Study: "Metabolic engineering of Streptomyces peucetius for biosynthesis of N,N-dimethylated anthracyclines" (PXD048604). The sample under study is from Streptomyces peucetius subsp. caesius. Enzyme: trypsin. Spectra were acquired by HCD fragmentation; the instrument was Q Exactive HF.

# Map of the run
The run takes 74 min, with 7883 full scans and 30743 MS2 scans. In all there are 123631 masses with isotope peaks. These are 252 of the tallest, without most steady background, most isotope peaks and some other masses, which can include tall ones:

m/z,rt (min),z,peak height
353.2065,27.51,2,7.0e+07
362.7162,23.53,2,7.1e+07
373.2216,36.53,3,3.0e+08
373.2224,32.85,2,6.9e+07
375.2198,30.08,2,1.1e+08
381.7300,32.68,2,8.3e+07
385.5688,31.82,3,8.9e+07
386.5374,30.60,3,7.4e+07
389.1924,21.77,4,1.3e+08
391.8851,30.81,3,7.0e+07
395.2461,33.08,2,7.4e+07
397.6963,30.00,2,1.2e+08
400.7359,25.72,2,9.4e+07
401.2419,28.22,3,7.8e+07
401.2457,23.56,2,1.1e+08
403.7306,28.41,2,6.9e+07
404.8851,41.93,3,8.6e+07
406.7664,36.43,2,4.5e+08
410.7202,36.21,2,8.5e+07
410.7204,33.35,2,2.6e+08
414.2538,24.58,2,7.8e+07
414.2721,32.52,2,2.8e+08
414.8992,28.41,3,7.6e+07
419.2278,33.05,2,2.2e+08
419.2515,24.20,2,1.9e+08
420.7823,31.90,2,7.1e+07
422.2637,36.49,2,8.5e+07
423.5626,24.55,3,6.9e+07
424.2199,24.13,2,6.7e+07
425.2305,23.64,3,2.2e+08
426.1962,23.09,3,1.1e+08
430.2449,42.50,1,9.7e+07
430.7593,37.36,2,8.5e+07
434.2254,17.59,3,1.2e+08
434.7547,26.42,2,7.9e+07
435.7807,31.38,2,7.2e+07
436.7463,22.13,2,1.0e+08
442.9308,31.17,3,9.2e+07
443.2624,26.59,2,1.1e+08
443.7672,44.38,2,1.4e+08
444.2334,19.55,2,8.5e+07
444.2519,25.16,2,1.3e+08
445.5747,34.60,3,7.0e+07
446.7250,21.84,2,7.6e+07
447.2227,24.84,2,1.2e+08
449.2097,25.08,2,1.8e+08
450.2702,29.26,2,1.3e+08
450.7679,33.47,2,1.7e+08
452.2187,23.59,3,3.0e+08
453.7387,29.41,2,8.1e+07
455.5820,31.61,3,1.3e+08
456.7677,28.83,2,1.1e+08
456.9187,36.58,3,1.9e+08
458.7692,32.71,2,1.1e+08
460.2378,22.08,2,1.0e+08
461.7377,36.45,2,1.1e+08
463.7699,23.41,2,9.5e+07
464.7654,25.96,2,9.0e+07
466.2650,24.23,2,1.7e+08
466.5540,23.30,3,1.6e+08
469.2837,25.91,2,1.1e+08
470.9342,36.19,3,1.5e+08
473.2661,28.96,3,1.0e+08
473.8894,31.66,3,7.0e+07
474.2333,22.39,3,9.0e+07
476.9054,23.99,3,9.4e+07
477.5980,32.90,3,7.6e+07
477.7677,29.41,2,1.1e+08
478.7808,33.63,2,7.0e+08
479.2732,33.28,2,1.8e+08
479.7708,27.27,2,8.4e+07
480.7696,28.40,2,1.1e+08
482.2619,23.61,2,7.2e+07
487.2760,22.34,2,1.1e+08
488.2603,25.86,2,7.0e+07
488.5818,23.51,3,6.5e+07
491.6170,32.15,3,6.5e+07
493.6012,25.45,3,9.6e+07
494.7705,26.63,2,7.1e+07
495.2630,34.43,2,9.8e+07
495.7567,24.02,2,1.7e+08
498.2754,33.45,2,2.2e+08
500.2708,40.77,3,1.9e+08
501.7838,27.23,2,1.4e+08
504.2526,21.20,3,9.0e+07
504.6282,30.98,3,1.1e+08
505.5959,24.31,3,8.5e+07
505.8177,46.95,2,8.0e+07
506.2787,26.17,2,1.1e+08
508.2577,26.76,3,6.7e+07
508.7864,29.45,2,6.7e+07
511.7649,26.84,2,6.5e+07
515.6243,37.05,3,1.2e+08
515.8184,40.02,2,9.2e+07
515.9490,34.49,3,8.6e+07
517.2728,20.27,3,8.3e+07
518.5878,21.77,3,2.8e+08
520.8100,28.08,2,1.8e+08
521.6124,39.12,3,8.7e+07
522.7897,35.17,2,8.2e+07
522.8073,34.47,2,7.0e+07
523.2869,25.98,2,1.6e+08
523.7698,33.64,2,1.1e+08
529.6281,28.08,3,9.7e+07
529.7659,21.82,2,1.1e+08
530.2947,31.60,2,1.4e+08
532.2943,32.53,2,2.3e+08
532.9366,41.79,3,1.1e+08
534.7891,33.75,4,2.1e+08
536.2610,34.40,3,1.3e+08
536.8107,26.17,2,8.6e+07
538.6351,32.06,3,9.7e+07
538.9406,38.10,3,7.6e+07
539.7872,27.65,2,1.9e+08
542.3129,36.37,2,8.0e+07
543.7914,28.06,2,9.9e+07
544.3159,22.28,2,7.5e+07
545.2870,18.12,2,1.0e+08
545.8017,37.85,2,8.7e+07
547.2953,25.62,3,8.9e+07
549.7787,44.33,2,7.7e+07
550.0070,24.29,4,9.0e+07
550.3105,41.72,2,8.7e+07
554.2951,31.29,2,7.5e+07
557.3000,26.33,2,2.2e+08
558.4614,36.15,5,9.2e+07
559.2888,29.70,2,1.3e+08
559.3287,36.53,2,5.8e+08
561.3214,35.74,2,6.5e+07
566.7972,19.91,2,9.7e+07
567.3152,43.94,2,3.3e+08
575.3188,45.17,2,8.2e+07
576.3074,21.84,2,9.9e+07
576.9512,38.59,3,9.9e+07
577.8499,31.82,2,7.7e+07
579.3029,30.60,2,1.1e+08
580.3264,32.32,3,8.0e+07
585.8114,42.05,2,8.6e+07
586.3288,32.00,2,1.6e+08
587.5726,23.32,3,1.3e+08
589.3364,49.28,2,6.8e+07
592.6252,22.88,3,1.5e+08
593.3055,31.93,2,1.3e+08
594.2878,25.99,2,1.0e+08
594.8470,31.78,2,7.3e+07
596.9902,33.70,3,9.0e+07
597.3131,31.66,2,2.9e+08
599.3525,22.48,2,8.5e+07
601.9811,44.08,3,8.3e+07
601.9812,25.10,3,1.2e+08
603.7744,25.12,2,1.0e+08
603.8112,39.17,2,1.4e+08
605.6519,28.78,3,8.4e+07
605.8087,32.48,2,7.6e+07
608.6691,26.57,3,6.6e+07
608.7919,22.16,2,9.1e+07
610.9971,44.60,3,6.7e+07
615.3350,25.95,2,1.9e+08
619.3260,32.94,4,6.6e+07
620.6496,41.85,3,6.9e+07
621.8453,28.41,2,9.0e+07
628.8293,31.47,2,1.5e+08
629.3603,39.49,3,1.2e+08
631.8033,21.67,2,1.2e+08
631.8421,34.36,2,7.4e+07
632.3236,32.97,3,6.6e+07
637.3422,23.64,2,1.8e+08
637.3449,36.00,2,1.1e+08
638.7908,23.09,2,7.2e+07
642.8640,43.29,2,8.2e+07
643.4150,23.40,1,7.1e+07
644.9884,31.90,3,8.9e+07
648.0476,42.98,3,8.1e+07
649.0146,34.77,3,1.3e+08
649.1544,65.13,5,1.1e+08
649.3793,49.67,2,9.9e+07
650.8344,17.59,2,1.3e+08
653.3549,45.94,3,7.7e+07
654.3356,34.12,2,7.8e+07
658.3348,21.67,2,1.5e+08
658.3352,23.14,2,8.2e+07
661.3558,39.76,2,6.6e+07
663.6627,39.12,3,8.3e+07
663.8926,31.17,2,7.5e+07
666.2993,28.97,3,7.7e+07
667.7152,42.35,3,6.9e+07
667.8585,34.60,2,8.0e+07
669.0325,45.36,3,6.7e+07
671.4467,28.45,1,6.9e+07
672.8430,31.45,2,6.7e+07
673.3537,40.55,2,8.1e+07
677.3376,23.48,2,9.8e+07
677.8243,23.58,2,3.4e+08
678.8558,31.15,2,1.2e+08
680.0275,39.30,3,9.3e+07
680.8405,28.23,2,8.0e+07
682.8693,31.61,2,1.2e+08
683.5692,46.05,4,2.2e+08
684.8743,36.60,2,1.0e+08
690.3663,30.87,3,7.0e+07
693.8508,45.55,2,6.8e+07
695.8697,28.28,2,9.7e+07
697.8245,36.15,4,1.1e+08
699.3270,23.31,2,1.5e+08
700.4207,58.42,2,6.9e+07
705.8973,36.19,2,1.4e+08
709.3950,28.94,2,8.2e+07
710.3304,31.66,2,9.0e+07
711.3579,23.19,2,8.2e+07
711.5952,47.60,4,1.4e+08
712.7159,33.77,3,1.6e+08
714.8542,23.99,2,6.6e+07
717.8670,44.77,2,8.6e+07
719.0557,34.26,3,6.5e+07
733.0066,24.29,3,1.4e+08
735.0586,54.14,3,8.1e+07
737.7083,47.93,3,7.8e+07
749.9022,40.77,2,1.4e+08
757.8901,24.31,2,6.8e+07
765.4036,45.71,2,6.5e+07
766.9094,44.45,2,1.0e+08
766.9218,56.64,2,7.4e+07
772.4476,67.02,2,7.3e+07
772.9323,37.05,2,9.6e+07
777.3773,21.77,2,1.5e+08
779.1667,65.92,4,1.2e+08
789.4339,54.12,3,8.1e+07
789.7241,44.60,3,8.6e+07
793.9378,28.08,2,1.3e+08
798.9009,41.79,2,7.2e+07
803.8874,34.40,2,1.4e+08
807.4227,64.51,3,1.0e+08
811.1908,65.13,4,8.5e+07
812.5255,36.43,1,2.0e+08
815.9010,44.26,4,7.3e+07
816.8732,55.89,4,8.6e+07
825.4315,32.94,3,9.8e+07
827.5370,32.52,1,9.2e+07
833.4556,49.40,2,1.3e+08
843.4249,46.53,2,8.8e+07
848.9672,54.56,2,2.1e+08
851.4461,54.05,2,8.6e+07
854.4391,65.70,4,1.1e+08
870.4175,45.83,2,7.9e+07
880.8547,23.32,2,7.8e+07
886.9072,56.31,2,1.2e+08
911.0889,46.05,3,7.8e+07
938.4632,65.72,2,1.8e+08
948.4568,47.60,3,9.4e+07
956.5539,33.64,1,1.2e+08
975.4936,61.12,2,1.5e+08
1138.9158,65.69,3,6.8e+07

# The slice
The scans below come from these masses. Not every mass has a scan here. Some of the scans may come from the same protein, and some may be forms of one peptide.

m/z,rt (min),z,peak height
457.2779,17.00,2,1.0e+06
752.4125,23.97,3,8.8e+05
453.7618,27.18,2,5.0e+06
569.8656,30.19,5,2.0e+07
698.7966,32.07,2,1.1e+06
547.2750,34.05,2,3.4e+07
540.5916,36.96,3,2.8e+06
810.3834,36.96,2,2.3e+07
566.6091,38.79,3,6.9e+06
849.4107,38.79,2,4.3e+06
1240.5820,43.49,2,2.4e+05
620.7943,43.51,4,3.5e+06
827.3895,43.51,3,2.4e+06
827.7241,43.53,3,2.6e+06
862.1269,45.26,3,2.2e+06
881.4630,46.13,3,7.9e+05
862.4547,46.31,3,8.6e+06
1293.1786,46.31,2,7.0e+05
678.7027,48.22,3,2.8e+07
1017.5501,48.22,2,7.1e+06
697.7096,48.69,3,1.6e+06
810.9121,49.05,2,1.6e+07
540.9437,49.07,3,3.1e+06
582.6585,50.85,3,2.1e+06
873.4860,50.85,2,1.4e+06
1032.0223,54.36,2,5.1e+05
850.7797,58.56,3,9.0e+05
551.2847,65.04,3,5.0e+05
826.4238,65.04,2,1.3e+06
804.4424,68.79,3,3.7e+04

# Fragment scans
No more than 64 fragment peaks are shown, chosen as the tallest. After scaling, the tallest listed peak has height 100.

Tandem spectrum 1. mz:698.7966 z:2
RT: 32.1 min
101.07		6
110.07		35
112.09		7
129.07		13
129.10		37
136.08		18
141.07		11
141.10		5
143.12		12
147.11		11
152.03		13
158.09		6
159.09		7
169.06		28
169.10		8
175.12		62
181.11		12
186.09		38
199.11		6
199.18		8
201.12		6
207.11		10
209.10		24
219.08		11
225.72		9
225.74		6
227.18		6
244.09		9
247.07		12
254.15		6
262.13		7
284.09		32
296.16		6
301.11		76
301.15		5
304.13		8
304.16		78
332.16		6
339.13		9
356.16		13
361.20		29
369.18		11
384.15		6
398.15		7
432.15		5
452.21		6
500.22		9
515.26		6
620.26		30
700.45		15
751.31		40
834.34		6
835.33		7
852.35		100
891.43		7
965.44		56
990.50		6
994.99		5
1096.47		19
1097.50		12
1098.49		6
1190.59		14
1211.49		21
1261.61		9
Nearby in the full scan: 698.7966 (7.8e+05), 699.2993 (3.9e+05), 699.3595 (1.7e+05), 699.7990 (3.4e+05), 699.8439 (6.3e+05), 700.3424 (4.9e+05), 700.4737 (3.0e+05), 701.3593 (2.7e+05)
Best hit: GQDMLTMSNDER
How sure: high
Also possible: none found
Fragment annotation:
852.35  y7
304.16  y2
301.11  b3
175.12  y1
965.44  y8
751.31  y6
186.09  b2
284.09  b3-NH3
620.26  y5
169.06  b2-NH3
1096.47  y9
247.07  internal-DM
219.08  internal-MS
244.09  internal-QD
835.33  y7-NH3
112.09  imm R-NH3
834.34  y7-H2O
158.09  a2
101.07  imm Q
432.15  b4

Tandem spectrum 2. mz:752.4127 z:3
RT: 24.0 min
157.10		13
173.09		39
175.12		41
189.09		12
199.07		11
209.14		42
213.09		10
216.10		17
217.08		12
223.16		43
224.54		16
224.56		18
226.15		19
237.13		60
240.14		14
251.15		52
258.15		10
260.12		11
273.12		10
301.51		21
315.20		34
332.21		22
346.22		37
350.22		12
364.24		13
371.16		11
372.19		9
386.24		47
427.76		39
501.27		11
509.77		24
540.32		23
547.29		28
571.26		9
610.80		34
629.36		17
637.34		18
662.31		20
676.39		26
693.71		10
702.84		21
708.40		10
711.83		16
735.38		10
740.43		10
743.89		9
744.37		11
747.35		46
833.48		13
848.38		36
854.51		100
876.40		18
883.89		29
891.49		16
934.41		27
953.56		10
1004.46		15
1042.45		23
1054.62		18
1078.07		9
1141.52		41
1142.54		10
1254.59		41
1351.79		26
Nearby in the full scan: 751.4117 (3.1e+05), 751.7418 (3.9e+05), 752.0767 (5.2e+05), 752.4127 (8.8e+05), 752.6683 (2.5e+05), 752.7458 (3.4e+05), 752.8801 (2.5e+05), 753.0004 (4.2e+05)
Best hit: VGTNTDGEKPSLTVPKKDAPAK at M+2
How sure: high
Also possible: none found
Fragment annotation:
854.51  y8
386.24  y4
427.76  y8^2
315.20  y3
1351.79  y13
676.39  y13^2
540.32  internal-PKKDA
1054.62  y10
629.36  y6
240.14  b3-H2O
157.10  b2
833.48  y16^2
501.27  y5
273.12  internal-GTN
953.56  y9
740.43  y7-NH3
258.15  b3
372.19  b4

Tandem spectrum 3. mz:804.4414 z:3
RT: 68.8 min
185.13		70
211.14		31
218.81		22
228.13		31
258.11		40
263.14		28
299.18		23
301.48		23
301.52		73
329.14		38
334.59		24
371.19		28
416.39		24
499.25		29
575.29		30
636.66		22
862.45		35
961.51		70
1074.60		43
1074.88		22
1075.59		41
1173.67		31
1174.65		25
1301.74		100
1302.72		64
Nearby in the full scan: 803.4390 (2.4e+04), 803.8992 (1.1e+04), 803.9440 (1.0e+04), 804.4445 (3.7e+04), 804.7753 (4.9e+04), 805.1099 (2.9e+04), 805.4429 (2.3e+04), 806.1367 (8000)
Best hit: ALADAGVAAEQIGAVIVSTVSH[Carbamidomethyl]FK
How sure: very low
Also possible: none found
Fragment annotation:
1301.74  y12
185.13  b2
961.51  y8
1074.60  y9
258.11  internal-EQ
329.14  internal-AEQ
862.45  y7
228.13  internal-AGV
1173.67  y10
575.29  y4
499.25  b6
371.19  b4

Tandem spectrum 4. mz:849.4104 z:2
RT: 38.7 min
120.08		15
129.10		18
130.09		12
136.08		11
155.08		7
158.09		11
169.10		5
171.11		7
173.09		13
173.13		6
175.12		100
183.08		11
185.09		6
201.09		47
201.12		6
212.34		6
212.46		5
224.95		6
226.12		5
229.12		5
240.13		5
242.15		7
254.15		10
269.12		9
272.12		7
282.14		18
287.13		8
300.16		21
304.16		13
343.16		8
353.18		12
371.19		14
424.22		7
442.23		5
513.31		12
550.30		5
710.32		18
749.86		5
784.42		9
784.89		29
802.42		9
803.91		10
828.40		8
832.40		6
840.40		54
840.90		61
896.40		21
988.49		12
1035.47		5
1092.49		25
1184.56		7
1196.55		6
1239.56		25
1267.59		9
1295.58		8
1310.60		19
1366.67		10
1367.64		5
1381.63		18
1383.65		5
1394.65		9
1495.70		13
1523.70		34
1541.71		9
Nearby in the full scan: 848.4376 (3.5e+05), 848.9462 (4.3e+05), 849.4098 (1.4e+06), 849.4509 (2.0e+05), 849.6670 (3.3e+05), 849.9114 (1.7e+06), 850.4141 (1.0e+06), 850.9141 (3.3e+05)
Best hit: EAVAAFGRGEC[Carbamidomethyl]FVER
How sure: high
Also possible: none found
From: biotin carboxylase (OGH68_23045, A0ABY6IAS3)
Fragment annotation:
175.12  y1
840.90  precursor-NH3^2
840.40  precursor-H2O^2
201.09  b2
1523.70  b14
784.89  y14^2
1092.49  y9-NH3
1239.56  y10-NH3
300.16  b3
896.40  y7
1310.60  y11-NH3
710.32  y5
282.14  b3-H2O
1381.63  y12-NH3
120.08  imm F
371.19  b4
173.09  a2
304.16  y2
1495.70  a14
353.18  b4-H2O
988.49  b10
183.08  b2-H2O
158.09  y1-NH3
1366.67  a13
784.42  b8-H2O
1267.59  a12
1394.65  b13
802.42  b8
287.13  y2-NH3
1295.58  b12
242.15  internal-AVA
424.22  b5-H2O
171.11  internal-AV
201.12  internal-VE-CO
442.23  b5
550.30  y4
1035.47  y8-NH3
229.12  internal-VE

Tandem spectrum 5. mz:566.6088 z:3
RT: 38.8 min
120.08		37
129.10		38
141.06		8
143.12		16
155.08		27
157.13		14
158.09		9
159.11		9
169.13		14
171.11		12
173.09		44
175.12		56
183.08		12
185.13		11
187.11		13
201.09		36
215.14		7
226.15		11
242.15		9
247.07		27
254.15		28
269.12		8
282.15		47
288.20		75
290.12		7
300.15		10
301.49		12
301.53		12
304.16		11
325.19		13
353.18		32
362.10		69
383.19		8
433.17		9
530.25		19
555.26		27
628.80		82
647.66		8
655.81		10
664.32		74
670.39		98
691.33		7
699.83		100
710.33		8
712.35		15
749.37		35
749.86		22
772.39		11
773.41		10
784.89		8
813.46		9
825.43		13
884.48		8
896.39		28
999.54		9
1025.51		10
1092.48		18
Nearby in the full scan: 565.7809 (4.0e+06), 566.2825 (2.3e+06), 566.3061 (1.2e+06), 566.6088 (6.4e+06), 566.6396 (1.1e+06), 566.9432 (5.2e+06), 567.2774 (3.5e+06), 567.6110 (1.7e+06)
The same neutral mass as scan 4, at another charge and at about the same time. Shared peaks include that scan's b2, b3, y1, y2, y5, y7 and y14^2.
Best hit: EAVAAFGRGEC[Carbamidomethyl]FVER
How sure: high
Also possible: none found
From: biotin carboxylase (OGH68_23045, A0ABY6IAS3)
Fragment annotation:
699.83  y12^2
628.80  y10^2
664.32  y11^2
175.12  y1
282.15  b3-H2O
173.09  a2
120.08  imm F
201.09  b2
749.37  y13^2
353.18  b4-H2O
896.39  y7
555.26  y9^2
143.12  internal-AV-CO
183.08  b2-H2O
171.11  internal-AV
304.16  y2
655.81  y11-NH3^2
300.15  b3
158.09  y1-NH3
242.15  internal-AVA
784.89  y14^2
710.33  y5
691.33  y12-NH3^2

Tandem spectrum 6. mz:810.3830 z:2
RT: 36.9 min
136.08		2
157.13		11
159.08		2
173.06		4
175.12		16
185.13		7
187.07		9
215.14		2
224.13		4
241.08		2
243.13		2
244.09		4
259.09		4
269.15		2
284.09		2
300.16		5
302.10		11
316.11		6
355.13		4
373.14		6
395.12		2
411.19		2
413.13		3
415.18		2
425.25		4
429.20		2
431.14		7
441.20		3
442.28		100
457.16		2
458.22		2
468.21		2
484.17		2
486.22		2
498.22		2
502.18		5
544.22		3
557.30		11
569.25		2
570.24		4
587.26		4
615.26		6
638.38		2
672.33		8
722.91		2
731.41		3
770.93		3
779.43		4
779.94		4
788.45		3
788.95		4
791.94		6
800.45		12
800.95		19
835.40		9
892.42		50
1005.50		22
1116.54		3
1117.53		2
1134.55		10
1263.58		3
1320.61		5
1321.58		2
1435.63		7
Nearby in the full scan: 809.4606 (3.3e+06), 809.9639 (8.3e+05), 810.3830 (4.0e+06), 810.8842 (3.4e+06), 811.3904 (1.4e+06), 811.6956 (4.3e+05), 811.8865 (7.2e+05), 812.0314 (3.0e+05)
Best hit: IADGEELGYDDPAVR
How sure: high
Also possible: none found
From: biotin carboxylase (OGH68_23045, A0ABY6IAS3)
Fragment annotation:
442.28  y4
892.42  y8
1005.50  y9
175.12  y1
557.30  y5
157.13  a2
302.10  internal-DGE
1134.55  y10
187.07  internal-AD
835.40  y7
672.33  y6
1435.63  y13
431.14  internal-DGEE
185.13  b2
316.11  internal-GEE
373.14  internal-ADGE
615.26  b6
1320.61  y12
300.16  b3
425.25  y4-NH3
244.09  internal-ADG
259.09  internal-EE
173.06  internal-DG
587.26  a6
1263.58  y11
1116.54  y10-H2O
429.20  internal-GEEL
284.09  internal-DGE-H2O
136.08  imm Y
159.08  internal-AD-CO
486.22  b5
241.08  internal-EE-H2O
243.13  internal-EL
215.14  internal-EL-CO
458.22  a5
1117.53  y10-NH3
468.21  b5-H2O

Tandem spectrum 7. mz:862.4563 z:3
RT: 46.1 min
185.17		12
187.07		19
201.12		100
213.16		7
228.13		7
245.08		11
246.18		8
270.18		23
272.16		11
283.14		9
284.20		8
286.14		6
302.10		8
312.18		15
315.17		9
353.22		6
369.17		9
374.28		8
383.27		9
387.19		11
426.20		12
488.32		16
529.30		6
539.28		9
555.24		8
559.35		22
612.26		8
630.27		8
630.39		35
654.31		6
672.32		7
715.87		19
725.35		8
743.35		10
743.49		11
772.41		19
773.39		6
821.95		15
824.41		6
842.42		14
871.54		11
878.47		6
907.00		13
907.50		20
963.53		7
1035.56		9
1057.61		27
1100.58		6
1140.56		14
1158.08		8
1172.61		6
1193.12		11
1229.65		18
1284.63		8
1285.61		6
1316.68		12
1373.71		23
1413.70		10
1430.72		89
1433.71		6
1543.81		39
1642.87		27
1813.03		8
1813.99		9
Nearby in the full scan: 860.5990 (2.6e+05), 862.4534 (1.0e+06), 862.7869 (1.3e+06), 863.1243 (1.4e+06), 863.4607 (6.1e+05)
Best hit: TVADEGSLGIVIGGSGN[Deamidated]GEQIAANKVK
How sure: high
Also possible: none found
Fragment annotation:
201.12  b2
1430.72  y15
1543.81  y16
630.39  y6
1057.61  y10
1642.87  y17
270.18  internal-GIV
1373.71  y14
559.35  y5
907.50  y19^2 13C
187.07  internal-AD
772.41  y16^2
715.87  y15^2
1229.65  y12
488.32  y4
821.95  y17^2
907.00  y19^2
185.17  internal-IV-CO
1316.68  y13
743.49  y7
272.16  b3
387.19  b4
245.08  internal-DE
1193.12  y25^2
871.54  y8
1413.70  b16
369.17  b4-H2O
315.17  internal-GSLG
1035.56  y22^2
284.20  internal-LGI
302.10  internal-DEG
374.28  y3
555.24  b6-H2O
246.18  y2
228.13  internal-IGG
213.16  internal-IV
963.53  y20^2
878.47  y18^2
1172.61  y11
286.14  internal-VAD
529.30  y10^2

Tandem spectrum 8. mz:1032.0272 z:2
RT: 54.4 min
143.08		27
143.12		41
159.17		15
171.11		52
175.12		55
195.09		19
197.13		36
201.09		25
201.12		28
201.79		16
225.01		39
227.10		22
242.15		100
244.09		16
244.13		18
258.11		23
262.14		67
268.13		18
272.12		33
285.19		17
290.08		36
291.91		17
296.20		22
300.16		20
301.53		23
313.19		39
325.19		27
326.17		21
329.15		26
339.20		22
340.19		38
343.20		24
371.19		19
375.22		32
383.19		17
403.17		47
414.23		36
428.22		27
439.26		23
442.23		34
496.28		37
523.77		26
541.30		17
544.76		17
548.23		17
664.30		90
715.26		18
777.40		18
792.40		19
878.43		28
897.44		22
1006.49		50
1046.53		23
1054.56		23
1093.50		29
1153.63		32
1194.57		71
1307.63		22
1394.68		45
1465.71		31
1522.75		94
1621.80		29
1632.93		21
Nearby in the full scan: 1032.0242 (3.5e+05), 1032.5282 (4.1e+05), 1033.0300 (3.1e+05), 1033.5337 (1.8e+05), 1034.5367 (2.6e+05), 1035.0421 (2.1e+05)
Best hit: GLAAEVGASLTSGATIC[Carbamidomethyl]EIKD
How sure: high
Also possible: none found
From: biotin carboxylase (OGH68_23045, A0ABY6IAS3)
Fragment annotation:
242.15  b3
1522.75  y15
664.30  y5
1194.57  y11
262.14  y2
171.11  b2
1006.49  y9
403.17  internal-IC[Carbamidomethyl]E
1394.68  y13
143.12  a2
313.19  b4
290.08  internal-C[Carbamidomethyl]E
414.23  a5
442.23  b5
272.12  internal-AAE
375.22  y3
1465.71  y14
1621.80  y16
1093.50  y10
878.43  y7
201.12  internal-SL
143.08  internal-AA
201.09  internal-AE
343.20  internal-GATI
1307.63  y12
300.16  internal-AEV
371.19  internal-AAEV
244.13  y2-H2O
777.40  y6
285.19  a4
541.30  b6

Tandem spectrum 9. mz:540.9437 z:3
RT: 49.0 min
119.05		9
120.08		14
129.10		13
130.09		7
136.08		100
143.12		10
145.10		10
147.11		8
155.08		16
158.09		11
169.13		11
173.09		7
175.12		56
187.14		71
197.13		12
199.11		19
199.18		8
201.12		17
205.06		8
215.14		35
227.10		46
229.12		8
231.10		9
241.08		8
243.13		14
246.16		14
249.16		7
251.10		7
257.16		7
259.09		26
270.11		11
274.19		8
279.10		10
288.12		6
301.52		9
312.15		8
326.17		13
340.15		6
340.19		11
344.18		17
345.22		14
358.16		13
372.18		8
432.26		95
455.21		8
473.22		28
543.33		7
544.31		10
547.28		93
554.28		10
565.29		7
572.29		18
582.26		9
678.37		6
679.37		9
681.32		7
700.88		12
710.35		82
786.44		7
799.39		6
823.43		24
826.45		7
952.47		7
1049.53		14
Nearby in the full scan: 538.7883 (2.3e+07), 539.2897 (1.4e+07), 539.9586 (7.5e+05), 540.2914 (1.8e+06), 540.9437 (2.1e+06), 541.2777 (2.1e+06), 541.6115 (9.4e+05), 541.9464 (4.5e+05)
Best hit: TLEEVPELYDSAVR
How sure: high
Also possible: none found
From: biotin carboxylase (OGH68_23045, A0ABY6IAS3)
Fragment annotation:
136.08  imm Y
432.26  y4
547.28  y5
710.35  y6
187.14  a2
175.12  y1
227.10  internal-PE
215.14  b2
473.22  b4
259.09  internal-EE
823.43  y7
199.11  internal-PE-CO
572.29  b5
201.12  internal-EV-CO
344.18  b3
1049.53  y9
345.22  y3
243.13  internal-LE
358.16  internal-EEV
326.17  b3-H2O
197.13  b2-H2O
340.19  internal-PEL
158.09  y1-NH3
279.10  internal-YD
554.28  b5-H2O
231.10  internal-EE-CO
455.21  b4-H2O
229.12  internal-EV
274.19  y2
372.18  internal-LEE
241.08  internal-EE-H2O
251.10  internal-YD-CO
257.16  y2-NH3
952.47  y8

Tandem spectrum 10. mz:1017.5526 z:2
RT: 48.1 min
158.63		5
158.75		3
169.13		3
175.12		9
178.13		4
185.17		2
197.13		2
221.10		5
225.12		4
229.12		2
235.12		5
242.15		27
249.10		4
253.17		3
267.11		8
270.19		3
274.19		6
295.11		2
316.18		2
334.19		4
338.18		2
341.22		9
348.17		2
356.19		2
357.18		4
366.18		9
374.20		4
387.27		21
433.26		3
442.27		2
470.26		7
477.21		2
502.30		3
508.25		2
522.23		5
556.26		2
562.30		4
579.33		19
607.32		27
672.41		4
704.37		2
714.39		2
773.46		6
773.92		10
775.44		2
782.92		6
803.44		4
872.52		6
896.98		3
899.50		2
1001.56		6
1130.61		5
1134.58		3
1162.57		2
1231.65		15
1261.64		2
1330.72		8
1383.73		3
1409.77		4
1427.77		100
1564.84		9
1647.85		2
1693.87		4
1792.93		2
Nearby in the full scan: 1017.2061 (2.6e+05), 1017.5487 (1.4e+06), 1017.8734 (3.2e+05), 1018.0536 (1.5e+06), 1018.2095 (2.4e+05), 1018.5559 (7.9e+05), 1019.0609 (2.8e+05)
Best hit: LQVEHPVTEEVTGIDLVR
How sure: high
Also possible: none found
From: biotin carboxylase (OGH68_23045, A0ABY6IAS3)
Fragment annotation:
1427.77  y13
242.15  b2
607.32  b5
387.27  y3
579.33  a5
1231.65  y11
773.92  y14-H2O^2
1564.84  y14
366.18  internal-VEH
341.22  b3
175.12  y1
1330.72  y12
267.11  internal-EH
470.26  b4
274.19  y2
773.46  y7
1001.56  y9
872.52  y8
782.92  y14^2
1130.61  y10
235.12  internal-HP
334.19  internal-HPV
803.44  b7
249.10  internal-EH-H2O
1693.87  y15
225.12  b2-NH3
357.18  internal-QVE
672.41  y6
1409.77  y13-H2O
502.30  y4
169.13  internal-PV-CO
1134.58  a10
896.98  y16^2
1162.57  b10
197.13  internal-PV
704.37  b6
714.39  y13^2
442.27  a4
229.12  internal-VE
1792.93  y16
348.17  internal-VEH-H2O
556.26  internal-PVTEE
1261.64  b11

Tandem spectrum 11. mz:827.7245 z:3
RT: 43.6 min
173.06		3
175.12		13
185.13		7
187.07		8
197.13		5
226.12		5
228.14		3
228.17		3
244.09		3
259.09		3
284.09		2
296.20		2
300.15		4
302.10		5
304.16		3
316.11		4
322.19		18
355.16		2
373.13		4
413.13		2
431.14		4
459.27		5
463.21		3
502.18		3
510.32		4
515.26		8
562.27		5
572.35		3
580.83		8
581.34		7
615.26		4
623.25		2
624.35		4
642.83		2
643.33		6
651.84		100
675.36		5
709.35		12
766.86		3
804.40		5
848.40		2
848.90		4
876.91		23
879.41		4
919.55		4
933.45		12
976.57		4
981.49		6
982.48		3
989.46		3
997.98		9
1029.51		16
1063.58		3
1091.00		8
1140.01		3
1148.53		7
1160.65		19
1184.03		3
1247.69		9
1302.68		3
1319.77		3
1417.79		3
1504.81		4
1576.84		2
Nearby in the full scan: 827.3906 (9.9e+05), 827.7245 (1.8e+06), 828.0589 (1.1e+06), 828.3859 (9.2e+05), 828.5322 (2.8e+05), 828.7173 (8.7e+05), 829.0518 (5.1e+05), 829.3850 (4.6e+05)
Best hit: IADGEELGYDDPAVRGHSFEFR at M+1
How sure: high
Also possible: none found
From: biotin carboxylase (OGH68_23045, A0ABY6IAS3)
Fragment annotation:
651.84  y11^2
876.91  y15^2
322.19  y2
175.12  y1
933.45  y16^2
709.35  y12^2
997.98  y17^2
1091.00  y19^2
187.07  internal-AD
185.13  b2
1148.53  y20^2
643.33  y11-NH3^2
302.10  internal-DGE
226.12  y3^2
615.26  b6
316.11  internal-GEE
300.15  b3
431.14  internal-DGEE
879.41  y7
848.90  y14^2 13C
373.13  internal-ADGE
259.09  internal-EE
989.46  y17-NH3^2
1184.03  y21^2
244.09  internal-ADG
1302.68  y11
173.06  internal-DG
766.86  y13^2
1140.01  y20-NH3^2
848.40  y14^2
642.83  y11-H2O^2
284.09  internal-DGE-H2O

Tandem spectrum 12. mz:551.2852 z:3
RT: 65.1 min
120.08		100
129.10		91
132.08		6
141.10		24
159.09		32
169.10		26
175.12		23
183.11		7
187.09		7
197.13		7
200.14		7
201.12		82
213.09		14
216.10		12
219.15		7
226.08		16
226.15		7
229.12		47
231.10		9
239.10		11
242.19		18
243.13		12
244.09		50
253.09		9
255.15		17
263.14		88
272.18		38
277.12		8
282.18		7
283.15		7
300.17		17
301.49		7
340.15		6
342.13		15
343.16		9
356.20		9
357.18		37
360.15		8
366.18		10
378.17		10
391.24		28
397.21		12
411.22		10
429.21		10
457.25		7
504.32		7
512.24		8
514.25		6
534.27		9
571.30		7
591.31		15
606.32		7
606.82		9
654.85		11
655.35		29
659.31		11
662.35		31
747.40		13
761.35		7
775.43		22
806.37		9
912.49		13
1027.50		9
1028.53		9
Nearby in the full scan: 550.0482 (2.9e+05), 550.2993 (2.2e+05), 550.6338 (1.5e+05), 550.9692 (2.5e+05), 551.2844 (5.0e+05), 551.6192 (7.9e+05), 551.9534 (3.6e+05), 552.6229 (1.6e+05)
Best hit: WIETEFVNEIKPF
How sure: high
Also possible: none found
From: biotin carboxylase (OGH68_23045, A0ABY6IAS3)
Fragment annotation:
120.08  imm F
263.14  y2
272.18  a2
357.18  internal-NEI
159.09  imm W
391.24  y3
300.17  b2
747.40  y6
659.31  b5
429.21  b3
378.17  internal-TEF
806.37  b6
343.16  internal-VNE
512.24  b4-H2O
504.32  y4

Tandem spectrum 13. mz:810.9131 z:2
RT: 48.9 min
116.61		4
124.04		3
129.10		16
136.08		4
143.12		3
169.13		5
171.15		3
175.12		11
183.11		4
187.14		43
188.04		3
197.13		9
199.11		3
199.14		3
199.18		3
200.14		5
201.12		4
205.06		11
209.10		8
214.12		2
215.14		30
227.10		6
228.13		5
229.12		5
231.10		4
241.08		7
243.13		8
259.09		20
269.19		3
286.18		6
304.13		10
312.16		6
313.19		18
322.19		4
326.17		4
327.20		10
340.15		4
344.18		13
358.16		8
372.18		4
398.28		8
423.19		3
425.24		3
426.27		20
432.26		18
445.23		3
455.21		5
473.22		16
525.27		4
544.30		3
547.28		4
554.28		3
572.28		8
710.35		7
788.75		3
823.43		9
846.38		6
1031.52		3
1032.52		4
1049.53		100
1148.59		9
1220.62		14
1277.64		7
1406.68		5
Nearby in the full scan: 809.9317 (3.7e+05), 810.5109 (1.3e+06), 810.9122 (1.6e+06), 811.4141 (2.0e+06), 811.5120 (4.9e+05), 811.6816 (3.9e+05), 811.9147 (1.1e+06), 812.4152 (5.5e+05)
The same neutral mass as scan 9, at another charge and at about the same time. Recurring here: scan 9's b3, b4, y1, y4, y5, y6, y7 and y9.
Best hit: TLEEVPELYDSAVR
How sure: high
Also possible: none found
From: biotin carboxylase (OGH68_23045, A0ABY6IAS3)
Fragment annotation:
1049.53  y9
187.14  a2
215.14  b2
259.09  internal-EE
432.26  y4
473.22  b4
344.18  b3
175.12  y1
197.13  b2-H2O
823.43  y7
1148.59  y10
358.16  internal-EEV
243.13  internal-LE
241.08  internal-EE-H2O
710.35  y6
1277.64  y11
227.10  internal-PE
229.12  internal-EV
1406.68  y12
455.21  b4-H2O
201.12  internal-EV-CO
231.10  internal-EE-CO
372.18  internal-LEE
326.17  b3-H2O
136.08  imm Y
1032.52  y9-H2O 13C
547.28  y5
525.27  y9^2
554.28  b5-H2O
445.23  a4
1031.52  y9-H2O
199.11  internal-PE-CO

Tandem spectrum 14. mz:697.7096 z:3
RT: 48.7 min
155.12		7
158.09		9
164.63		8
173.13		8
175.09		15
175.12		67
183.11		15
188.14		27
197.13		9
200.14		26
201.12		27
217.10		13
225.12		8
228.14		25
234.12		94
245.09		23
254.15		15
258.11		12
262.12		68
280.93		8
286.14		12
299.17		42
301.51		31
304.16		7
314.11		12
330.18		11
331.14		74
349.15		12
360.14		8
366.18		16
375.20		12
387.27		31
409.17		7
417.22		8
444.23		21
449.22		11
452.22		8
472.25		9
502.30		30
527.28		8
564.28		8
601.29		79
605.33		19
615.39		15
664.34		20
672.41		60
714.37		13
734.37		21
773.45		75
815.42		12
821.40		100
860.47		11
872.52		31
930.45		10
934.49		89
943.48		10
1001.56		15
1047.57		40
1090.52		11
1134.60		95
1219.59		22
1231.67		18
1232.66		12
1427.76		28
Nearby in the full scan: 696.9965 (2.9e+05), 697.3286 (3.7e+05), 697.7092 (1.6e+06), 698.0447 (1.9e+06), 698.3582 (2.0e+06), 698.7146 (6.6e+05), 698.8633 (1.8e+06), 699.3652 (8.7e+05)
Against scan 10, this peptide measures about 57.02 Da heavier. Recurring here: scan 10's y3, y4, y6, y7, y8, y9, y11 and y13. Shifted by that mass: scan 10's b2 to 299.17, b4 to 527.28, b5 to 664.34, b7 to 860.47, b10 to 1219.59.
Best hit: [Carbamidomethyl]-LQVEHPVTEEVTGIDLVR
How sure: medium
Also possible: none found
From: biotin carboxylase (OGH68_23045, A0ABY6IAS3), if the peptide is right
Fragment annotation:
601.29  b10-H2O^2
773.45  y7
175.12  y1
672.41  y6
299.17  b2
872.52  y8
387.27  y3
502.30  y4
1427.76  y13
1219.59  b10
664.34  b5
1231.67  y11
366.18  internal-VEH
615.39  y5
1001.56  y9
286.14  internal-GID
860.47  b7
472.25  b8-H2O^2
158.09  y1-NH3
527.28  b4
360.14  internal-TEE

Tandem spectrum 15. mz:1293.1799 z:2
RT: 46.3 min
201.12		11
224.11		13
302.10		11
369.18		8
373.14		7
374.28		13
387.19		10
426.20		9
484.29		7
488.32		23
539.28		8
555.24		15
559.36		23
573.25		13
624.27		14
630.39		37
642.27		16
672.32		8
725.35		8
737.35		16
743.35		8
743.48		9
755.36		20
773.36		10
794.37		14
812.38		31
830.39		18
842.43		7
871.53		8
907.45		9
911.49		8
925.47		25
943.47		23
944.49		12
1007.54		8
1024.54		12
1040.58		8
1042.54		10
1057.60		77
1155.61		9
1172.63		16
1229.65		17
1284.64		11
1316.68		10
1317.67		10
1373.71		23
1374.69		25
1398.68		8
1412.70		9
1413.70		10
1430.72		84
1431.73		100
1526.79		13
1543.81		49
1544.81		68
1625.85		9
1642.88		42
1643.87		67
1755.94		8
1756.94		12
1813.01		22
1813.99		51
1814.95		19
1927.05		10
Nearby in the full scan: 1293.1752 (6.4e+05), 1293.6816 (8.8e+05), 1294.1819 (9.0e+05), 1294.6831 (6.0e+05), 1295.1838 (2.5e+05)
Same neutral mass as scan 7, in a different charge state and at about the same time. Shared peaks include that scan's y10, y11, y12, y13, y14, y15, y16 and y17.
Best hit: TVADEGSLGIVIGGSGN[Deamidated]GEQIAANKVK
How sure: high
Also possible: none found
Fragment annotation:
1431.73  y15 13C
1430.72  y15
1057.60  y10
1544.81  y16 13C
1643.87  y17 13C
1543.81  y16
1642.88  y17
630.39  y6
812.38  b9-H2O
925.47  b10-H2O
559.36  y5
943.47  b10
488.32  y4
1373.71  y14
1813.01  y19
755.36  b8-H2O
830.39  b9
1229.65  y12
1172.63  y11
642.27  b7-H2O
555.24  b6-H2O
573.25  b6
374.28  y3
1526.79  y16-NH3
1024.54  b11-H2O
1756.94  y18 13C
201.12  b2
302.10  internal-DEG
1317.67  y13 13C
1042.54  b11
387.19  b4
1413.70  y15-H2O 13C
1316.68  y13
773.36  b8
743.48  y7
1625.85  y17-NH3
1412.70  y15-H2O
1155.61  b12
1040.58  y10-NH3
1755.94  y18
369.18  b4-H2O
871.53  y8
373.14  internal-ADEG

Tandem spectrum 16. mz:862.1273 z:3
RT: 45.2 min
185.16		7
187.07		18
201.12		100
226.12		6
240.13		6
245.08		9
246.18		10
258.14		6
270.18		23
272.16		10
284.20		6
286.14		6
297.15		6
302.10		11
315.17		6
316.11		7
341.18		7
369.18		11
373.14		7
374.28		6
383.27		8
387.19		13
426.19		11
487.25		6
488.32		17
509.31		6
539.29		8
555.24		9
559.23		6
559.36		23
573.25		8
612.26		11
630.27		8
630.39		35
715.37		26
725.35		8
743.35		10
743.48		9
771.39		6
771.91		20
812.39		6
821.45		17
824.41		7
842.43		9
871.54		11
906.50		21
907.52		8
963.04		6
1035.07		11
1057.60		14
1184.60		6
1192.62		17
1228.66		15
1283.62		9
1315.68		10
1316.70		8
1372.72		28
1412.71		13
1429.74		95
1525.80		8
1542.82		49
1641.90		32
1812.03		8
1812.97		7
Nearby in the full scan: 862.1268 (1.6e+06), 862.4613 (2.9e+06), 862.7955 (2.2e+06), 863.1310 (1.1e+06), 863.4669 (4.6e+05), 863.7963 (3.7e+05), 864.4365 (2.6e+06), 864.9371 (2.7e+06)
Relative to scan 15, this peptide measures about 0.99 Da lighter. Shared peaks include scan 15's b6, y3, y4, y5, y6, y7, y8 and y10. Shifted by that mass: that scan's y12 to 1228.66, y14 to 1372.72, y15 to 1429.74, y16 to 1542.82, y17 to 1641.90.
Best hit: TVADEGSLGIVIGGSGNGEQIAANKVK
How sure: high
Also possible: none found
Fragment annotation:
201.12  b2
1429.74  y15
1542.82  y16
630.39  y6
1641.90  y17
1372.72  y14
715.37  y15^2
559.36  y5
270.18  internal-GIV
906.50  y19^2
771.91  y16^2
187.07  internal-AD
488.32  y4
821.45  y17^2
1192.62  y25^2
1228.66  y12
1057.60  y10
387.19  b4
1412.71  y15-NH3
1035.07  y22^2
871.54  y8
369.18  b4-H2O
302.10  internal-DEG
272.16  b3
246.18  y2
743.48  y7
245.08  internal-DE
555.24  b6-H2O
1525.80  y16-NH3
573.25  b6
373.14  internal-ADEG
316.11  internal-ADE
963.04  y20^2
374.28  y3
286.14  internal-VAD
284.20  internal-LGI
812.39  b9-H2O
240.13  internal-GSL-H2O
315.17  internal-GSLG
258.14  internal-GSL

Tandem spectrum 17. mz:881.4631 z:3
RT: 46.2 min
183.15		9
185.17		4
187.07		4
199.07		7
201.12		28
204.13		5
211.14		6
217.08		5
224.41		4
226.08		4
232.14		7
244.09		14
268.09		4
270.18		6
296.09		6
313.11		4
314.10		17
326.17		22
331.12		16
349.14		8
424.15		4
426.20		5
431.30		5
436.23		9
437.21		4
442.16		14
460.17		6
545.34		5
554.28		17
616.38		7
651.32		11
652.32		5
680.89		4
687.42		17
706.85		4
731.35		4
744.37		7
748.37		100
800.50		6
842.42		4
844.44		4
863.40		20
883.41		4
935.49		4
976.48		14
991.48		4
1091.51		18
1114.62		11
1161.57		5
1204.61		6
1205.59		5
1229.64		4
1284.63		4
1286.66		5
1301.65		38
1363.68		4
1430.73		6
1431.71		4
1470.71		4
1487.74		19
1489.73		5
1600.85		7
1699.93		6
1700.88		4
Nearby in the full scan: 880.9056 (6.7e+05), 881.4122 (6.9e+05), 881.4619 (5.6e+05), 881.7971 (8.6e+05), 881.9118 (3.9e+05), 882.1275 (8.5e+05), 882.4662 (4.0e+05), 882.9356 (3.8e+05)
Best hit: TVADEGSLGIVIGGSGNGEQIAANK[Carboxymethyl]VK
How sure: very low
Also possible: none found
Fragment annotation:
201.12  b2
1487.74  y15
1600.85  y16
744.37  y15^2
1430.73  y14
1286.66  y12
706.85  y14-H2O^2
1229.64  y11
1470.71  y15-NH3
935.49  y19^2

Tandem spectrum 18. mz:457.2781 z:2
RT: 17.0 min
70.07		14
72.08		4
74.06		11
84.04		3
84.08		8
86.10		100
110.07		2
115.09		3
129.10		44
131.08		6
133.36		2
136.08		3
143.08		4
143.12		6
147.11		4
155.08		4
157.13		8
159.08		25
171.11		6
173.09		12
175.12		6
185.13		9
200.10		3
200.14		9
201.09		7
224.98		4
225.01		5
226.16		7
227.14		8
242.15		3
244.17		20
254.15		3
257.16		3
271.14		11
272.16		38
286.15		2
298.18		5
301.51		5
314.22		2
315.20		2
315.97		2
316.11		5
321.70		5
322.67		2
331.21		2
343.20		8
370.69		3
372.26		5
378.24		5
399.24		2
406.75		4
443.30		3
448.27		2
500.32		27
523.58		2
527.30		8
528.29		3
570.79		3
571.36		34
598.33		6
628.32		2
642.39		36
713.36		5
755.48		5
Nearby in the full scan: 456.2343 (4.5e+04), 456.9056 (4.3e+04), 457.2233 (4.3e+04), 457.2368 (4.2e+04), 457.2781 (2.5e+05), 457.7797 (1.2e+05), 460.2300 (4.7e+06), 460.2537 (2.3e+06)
Best hit: TGLAAGAKPK
How sure: high
Also possible: none found
From: biotin carboxylase (OGH68_23045, A0ABY6IAS3)
Fragment annotation:
86.10  imm L/I
129.10  y1-H2O
272.16  b3
642.39  y7
571.36  y6
500.32  y5
159.08  b2
244.17  y2
70.07  imm P
271.14  internal-AAGA
74.06  a1
200.14  internal-AK
185.13  internal-LA
157.13  internal-LA-CO
84.08  imm K-NH3
227.14  y2-NH3
343.20  b4
226.16  y2-H2O
131.08  a2
171.11  internal-GL
143.12  internal-GL-CO
321.70  y7^2
755.48  y8
372.26  y3
378.24  y8^2
143.08  internal-AA
147.11  y1
406.75  y9^2
257.16  internal-GAK
254.15  b3-H2O
200.10  internal-AAG
443.30  y4
115.09  internal-AA-CO
242.15  y5-NH3^2

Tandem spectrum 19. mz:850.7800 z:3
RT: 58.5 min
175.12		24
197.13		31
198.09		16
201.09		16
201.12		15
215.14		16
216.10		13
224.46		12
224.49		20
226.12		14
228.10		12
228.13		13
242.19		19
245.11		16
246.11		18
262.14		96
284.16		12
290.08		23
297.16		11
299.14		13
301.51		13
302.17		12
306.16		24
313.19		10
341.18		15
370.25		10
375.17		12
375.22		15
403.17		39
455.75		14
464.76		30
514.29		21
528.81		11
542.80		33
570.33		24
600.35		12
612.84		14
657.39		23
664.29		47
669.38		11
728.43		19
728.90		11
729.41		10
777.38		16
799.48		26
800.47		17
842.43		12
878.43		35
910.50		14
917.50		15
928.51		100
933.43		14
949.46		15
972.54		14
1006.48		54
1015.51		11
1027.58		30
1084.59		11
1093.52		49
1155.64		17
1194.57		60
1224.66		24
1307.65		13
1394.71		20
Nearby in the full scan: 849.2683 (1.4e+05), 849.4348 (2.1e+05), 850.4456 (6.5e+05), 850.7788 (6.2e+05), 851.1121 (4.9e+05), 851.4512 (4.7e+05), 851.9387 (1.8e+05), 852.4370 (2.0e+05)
Best hit: SGTIKGLAAEVGASLTSGATIC[Carbamidomethyl]EIKD at M+1
How sure: high
Also possible: none found
From: biotin carboxylase (OGH68_23045, A0ABY6IAS3)
Fragment annotation:
928.51  b10
262.14  y2
1194.57  y11
1006.48  y9
1093.52  y10
664.29  y5
403.17  internal-IC[Carbamidomethyl]E
878.43  y7
542.80  b12^2
197.13  internal-TI-H2O
464.76  b10^2
1027.58  b11
799.48  b9
1224.66  b14-H2O
290.08  internal-C[Carbamidomethyl]E
657.39  b7
514.29  b11^2
1394.71  y13
728.43  b8
242.19  internal-IK
246.11  b3
1155.64  b13
201.09  internal-AE
245.11  y2-NH3
215.14  internal-TI
198.09  internal-GAS-H2O
777.38  y6
375.22  y3
341.18  b4-H2O
949.46  y8
201.12  internal-SL
612.84  b14-H2O^2
455.75  b10-H2O^2
910.50  b10-H2O
1307.65  y12
216.10  internal-GAS
228.13  internal-VGA
284.16  internal-SLT-H2O
375.17  internal-TIC[Carbamidomethyl]
302.17  internal-SLT
228.10  b3-H2O
728.90  b16^2
669.38  b15-H2O^2
1084.59  b12
370.25  internal-KGLA
313.19  internal-GLAA

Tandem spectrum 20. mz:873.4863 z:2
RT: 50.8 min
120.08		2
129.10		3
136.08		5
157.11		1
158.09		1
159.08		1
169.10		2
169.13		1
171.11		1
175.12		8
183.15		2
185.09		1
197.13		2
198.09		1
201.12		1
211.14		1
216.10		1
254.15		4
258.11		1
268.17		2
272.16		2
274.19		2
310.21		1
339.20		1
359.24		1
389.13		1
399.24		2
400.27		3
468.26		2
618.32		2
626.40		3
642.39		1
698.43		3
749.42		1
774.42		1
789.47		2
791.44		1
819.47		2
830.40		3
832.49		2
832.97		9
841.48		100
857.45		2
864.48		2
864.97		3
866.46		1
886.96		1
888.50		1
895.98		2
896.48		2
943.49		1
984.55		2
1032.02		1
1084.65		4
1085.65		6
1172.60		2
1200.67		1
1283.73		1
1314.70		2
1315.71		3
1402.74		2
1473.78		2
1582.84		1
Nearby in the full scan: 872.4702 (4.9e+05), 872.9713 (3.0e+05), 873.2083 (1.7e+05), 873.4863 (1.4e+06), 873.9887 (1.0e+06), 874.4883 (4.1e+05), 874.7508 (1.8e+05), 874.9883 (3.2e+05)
Best hit: RLEVSLPSSLGM[Oxidation]TLAR
How sure: fairly high
Also possible: none found
From: biotin carboxylase (OGH68_23045, A0ABY6IAS3)
Fragment annotation:
841.48  precursor-CH4SO^2
175.12  y1
864.97  precursor-NH3^2
698.43  b6
984.55  y10-CH4SO
864.48  precursor-H2O^2
399.24  b3
158.09  y1-NH3
157.11  y1-H2O
359.24  y3
1283.73  y13-CH4SO

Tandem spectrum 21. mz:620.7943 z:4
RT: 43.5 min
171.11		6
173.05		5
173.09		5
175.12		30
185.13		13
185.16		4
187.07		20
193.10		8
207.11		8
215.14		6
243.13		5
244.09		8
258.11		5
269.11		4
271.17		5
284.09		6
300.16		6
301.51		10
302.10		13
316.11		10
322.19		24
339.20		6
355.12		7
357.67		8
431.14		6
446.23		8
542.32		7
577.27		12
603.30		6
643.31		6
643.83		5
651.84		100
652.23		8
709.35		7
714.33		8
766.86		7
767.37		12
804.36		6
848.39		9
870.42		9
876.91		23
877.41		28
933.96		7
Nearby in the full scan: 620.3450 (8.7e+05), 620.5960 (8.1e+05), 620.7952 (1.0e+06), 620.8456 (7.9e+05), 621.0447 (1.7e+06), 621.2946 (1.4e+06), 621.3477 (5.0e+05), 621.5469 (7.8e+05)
Relative to scan 6, the neutral mass is about 860.40 Da heavier. Recurring here: that scan's b2, b3 and y1.
Best hit: IADGEELGYDDPAVRGHSFEFR
How sure: fairly high
Also possible: none found
From: biotin carboxylase (OGH68_23045, A0ABY6IAS3)
Fragment annotation:
651.84  y11^2
175.12  y1
877.41  y15^2 13C
322.19  y2
876.91  y15^2
187.07  internal-AD
302.10  internal-DGE
185.13  b2
767.37  y13^2 13C
316.11  internal-GEE
848.39  y14^2
244.09  internal-ADG
709.35  y12^2
766.86  y13^2
431.14  internal-DGEE
284.09  internal-DGE-H2O
300.16  b3
171.11  internal-LG
215.14  internal-EL-CO
173.05  internal-DG
243.13  internal-EL

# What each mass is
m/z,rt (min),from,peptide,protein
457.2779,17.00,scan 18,TGLAAGAKPK,biotin carboxylase (A0ABY6IAS3)
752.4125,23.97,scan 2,VGTNTDGEKPSLTVPKKDAPAK at M+2,-
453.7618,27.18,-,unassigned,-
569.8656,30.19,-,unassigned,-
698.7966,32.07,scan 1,GQDMLTMSNDER,-
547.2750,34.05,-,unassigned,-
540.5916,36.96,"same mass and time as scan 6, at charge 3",IADGEELGYDDPAVR,biotin carboxylase (A0ABY6IAS3)
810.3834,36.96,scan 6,IADGEELGYDDPAVR,biotin carboxylase (A0ABY6IAS3)
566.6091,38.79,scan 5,EAVAAFGRGEC[Carbamidomethyl]FVER,biotin carboxylase (A0ABY6IAS3)
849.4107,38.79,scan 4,EAVAAFGRGEC[Carbamidomethyl]FVER,biotin carboxylase (A0ABY6IAS3)
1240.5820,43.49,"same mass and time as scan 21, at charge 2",IADGEELGYDDPAVRGHSFEFR,biotin carboxylase (A0ABY6IAS3)
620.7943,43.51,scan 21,IADGEELGYDDPAVRGHSFEFR,biotin carboxylase (A0ABY6IAS3)
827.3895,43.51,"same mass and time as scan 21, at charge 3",IADGEELGYDDPAVRGHSFEFR,biotin carboxylase (A0ABY6IAS3)
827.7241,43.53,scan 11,IADGEELGYDDPAVRGHSFEFR at M+1,biotin carboxylase (A0ABY6IAS3)
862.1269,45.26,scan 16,TVADEGSLGIVIGGSGNGEQIAANKVK,-
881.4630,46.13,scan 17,TVADEGSLGIVIGGSGNGEQIAANK[Carboxymethyl]VK (only a guess),-
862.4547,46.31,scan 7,TVADEGSLGIVIGGSGN[Deamidated]GEQIAANKVK,-
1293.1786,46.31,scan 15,TVADEGSLGIVIGGSGN[Deamidated]GEQIAANKVK,-
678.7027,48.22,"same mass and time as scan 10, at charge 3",LQVEHPVTEEVTGIDLVR,biotin carboxylase (A0ABY6IAS3)
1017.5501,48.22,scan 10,LQVEHPVTEEVTGIDLVR,biotin carboxylase (A0ABY6IAS3)
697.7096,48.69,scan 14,[Carbamidomethyl]-LQVEHPVTEEVTGIDLVR (uncertain),"biotin carboxylase (A0ABY6IAS3), if the peptide is right"
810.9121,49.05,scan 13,TLEEVPELYDSAVR,biotin carboxylase (A0ABY6IAS3)
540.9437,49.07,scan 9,TLEEVPELYDSAVR,biotin carboxylase (A0ABY6IAS3)
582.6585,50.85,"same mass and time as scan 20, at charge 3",RLEVSLPSSLGM[Oxidation]TLAR,biotin carboxylase (A0ABY6IAS3)
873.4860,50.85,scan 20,RLEVSLPSSLGM[Oxidation]TLAR,biotin carboxylase (A0ABY6IAS3)
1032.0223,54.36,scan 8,GLAAEVGASLTSGATIC[Carbamidomethyl]EIKD,biotin carboxylase (A0ABY6IAS3)
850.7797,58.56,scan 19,SGTIKGLAAEVGASLTSGATIC[Carbamidomethyl]EIKD at M+1,biotin carboxylase (A0ABY6IAS3)
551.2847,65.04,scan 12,WIETEFVNEIKPF,biotin carboxylase (A0ABY6IAS3)
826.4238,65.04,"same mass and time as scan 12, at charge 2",WIETEFVNEIKPF,biotin carboxylase (A0ABY6IAS3)
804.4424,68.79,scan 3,ALADAGVAAEQIGAVIVSTVSH[Carbamidomethyl]FK (only a guess),-

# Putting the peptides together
- Scans 4, 5, 6, 8, 9, 10, 11, 12, 13, 18, 19, 20 and 21: 10 peptides of biotin carboxylase (OGH68_23045, A0ABY6IAS3). These scans cover residues 172-200, 292-309, 314-335, 439-451, 475-500 and 558-583 of its 583 residues. Scan 14 may belong here too.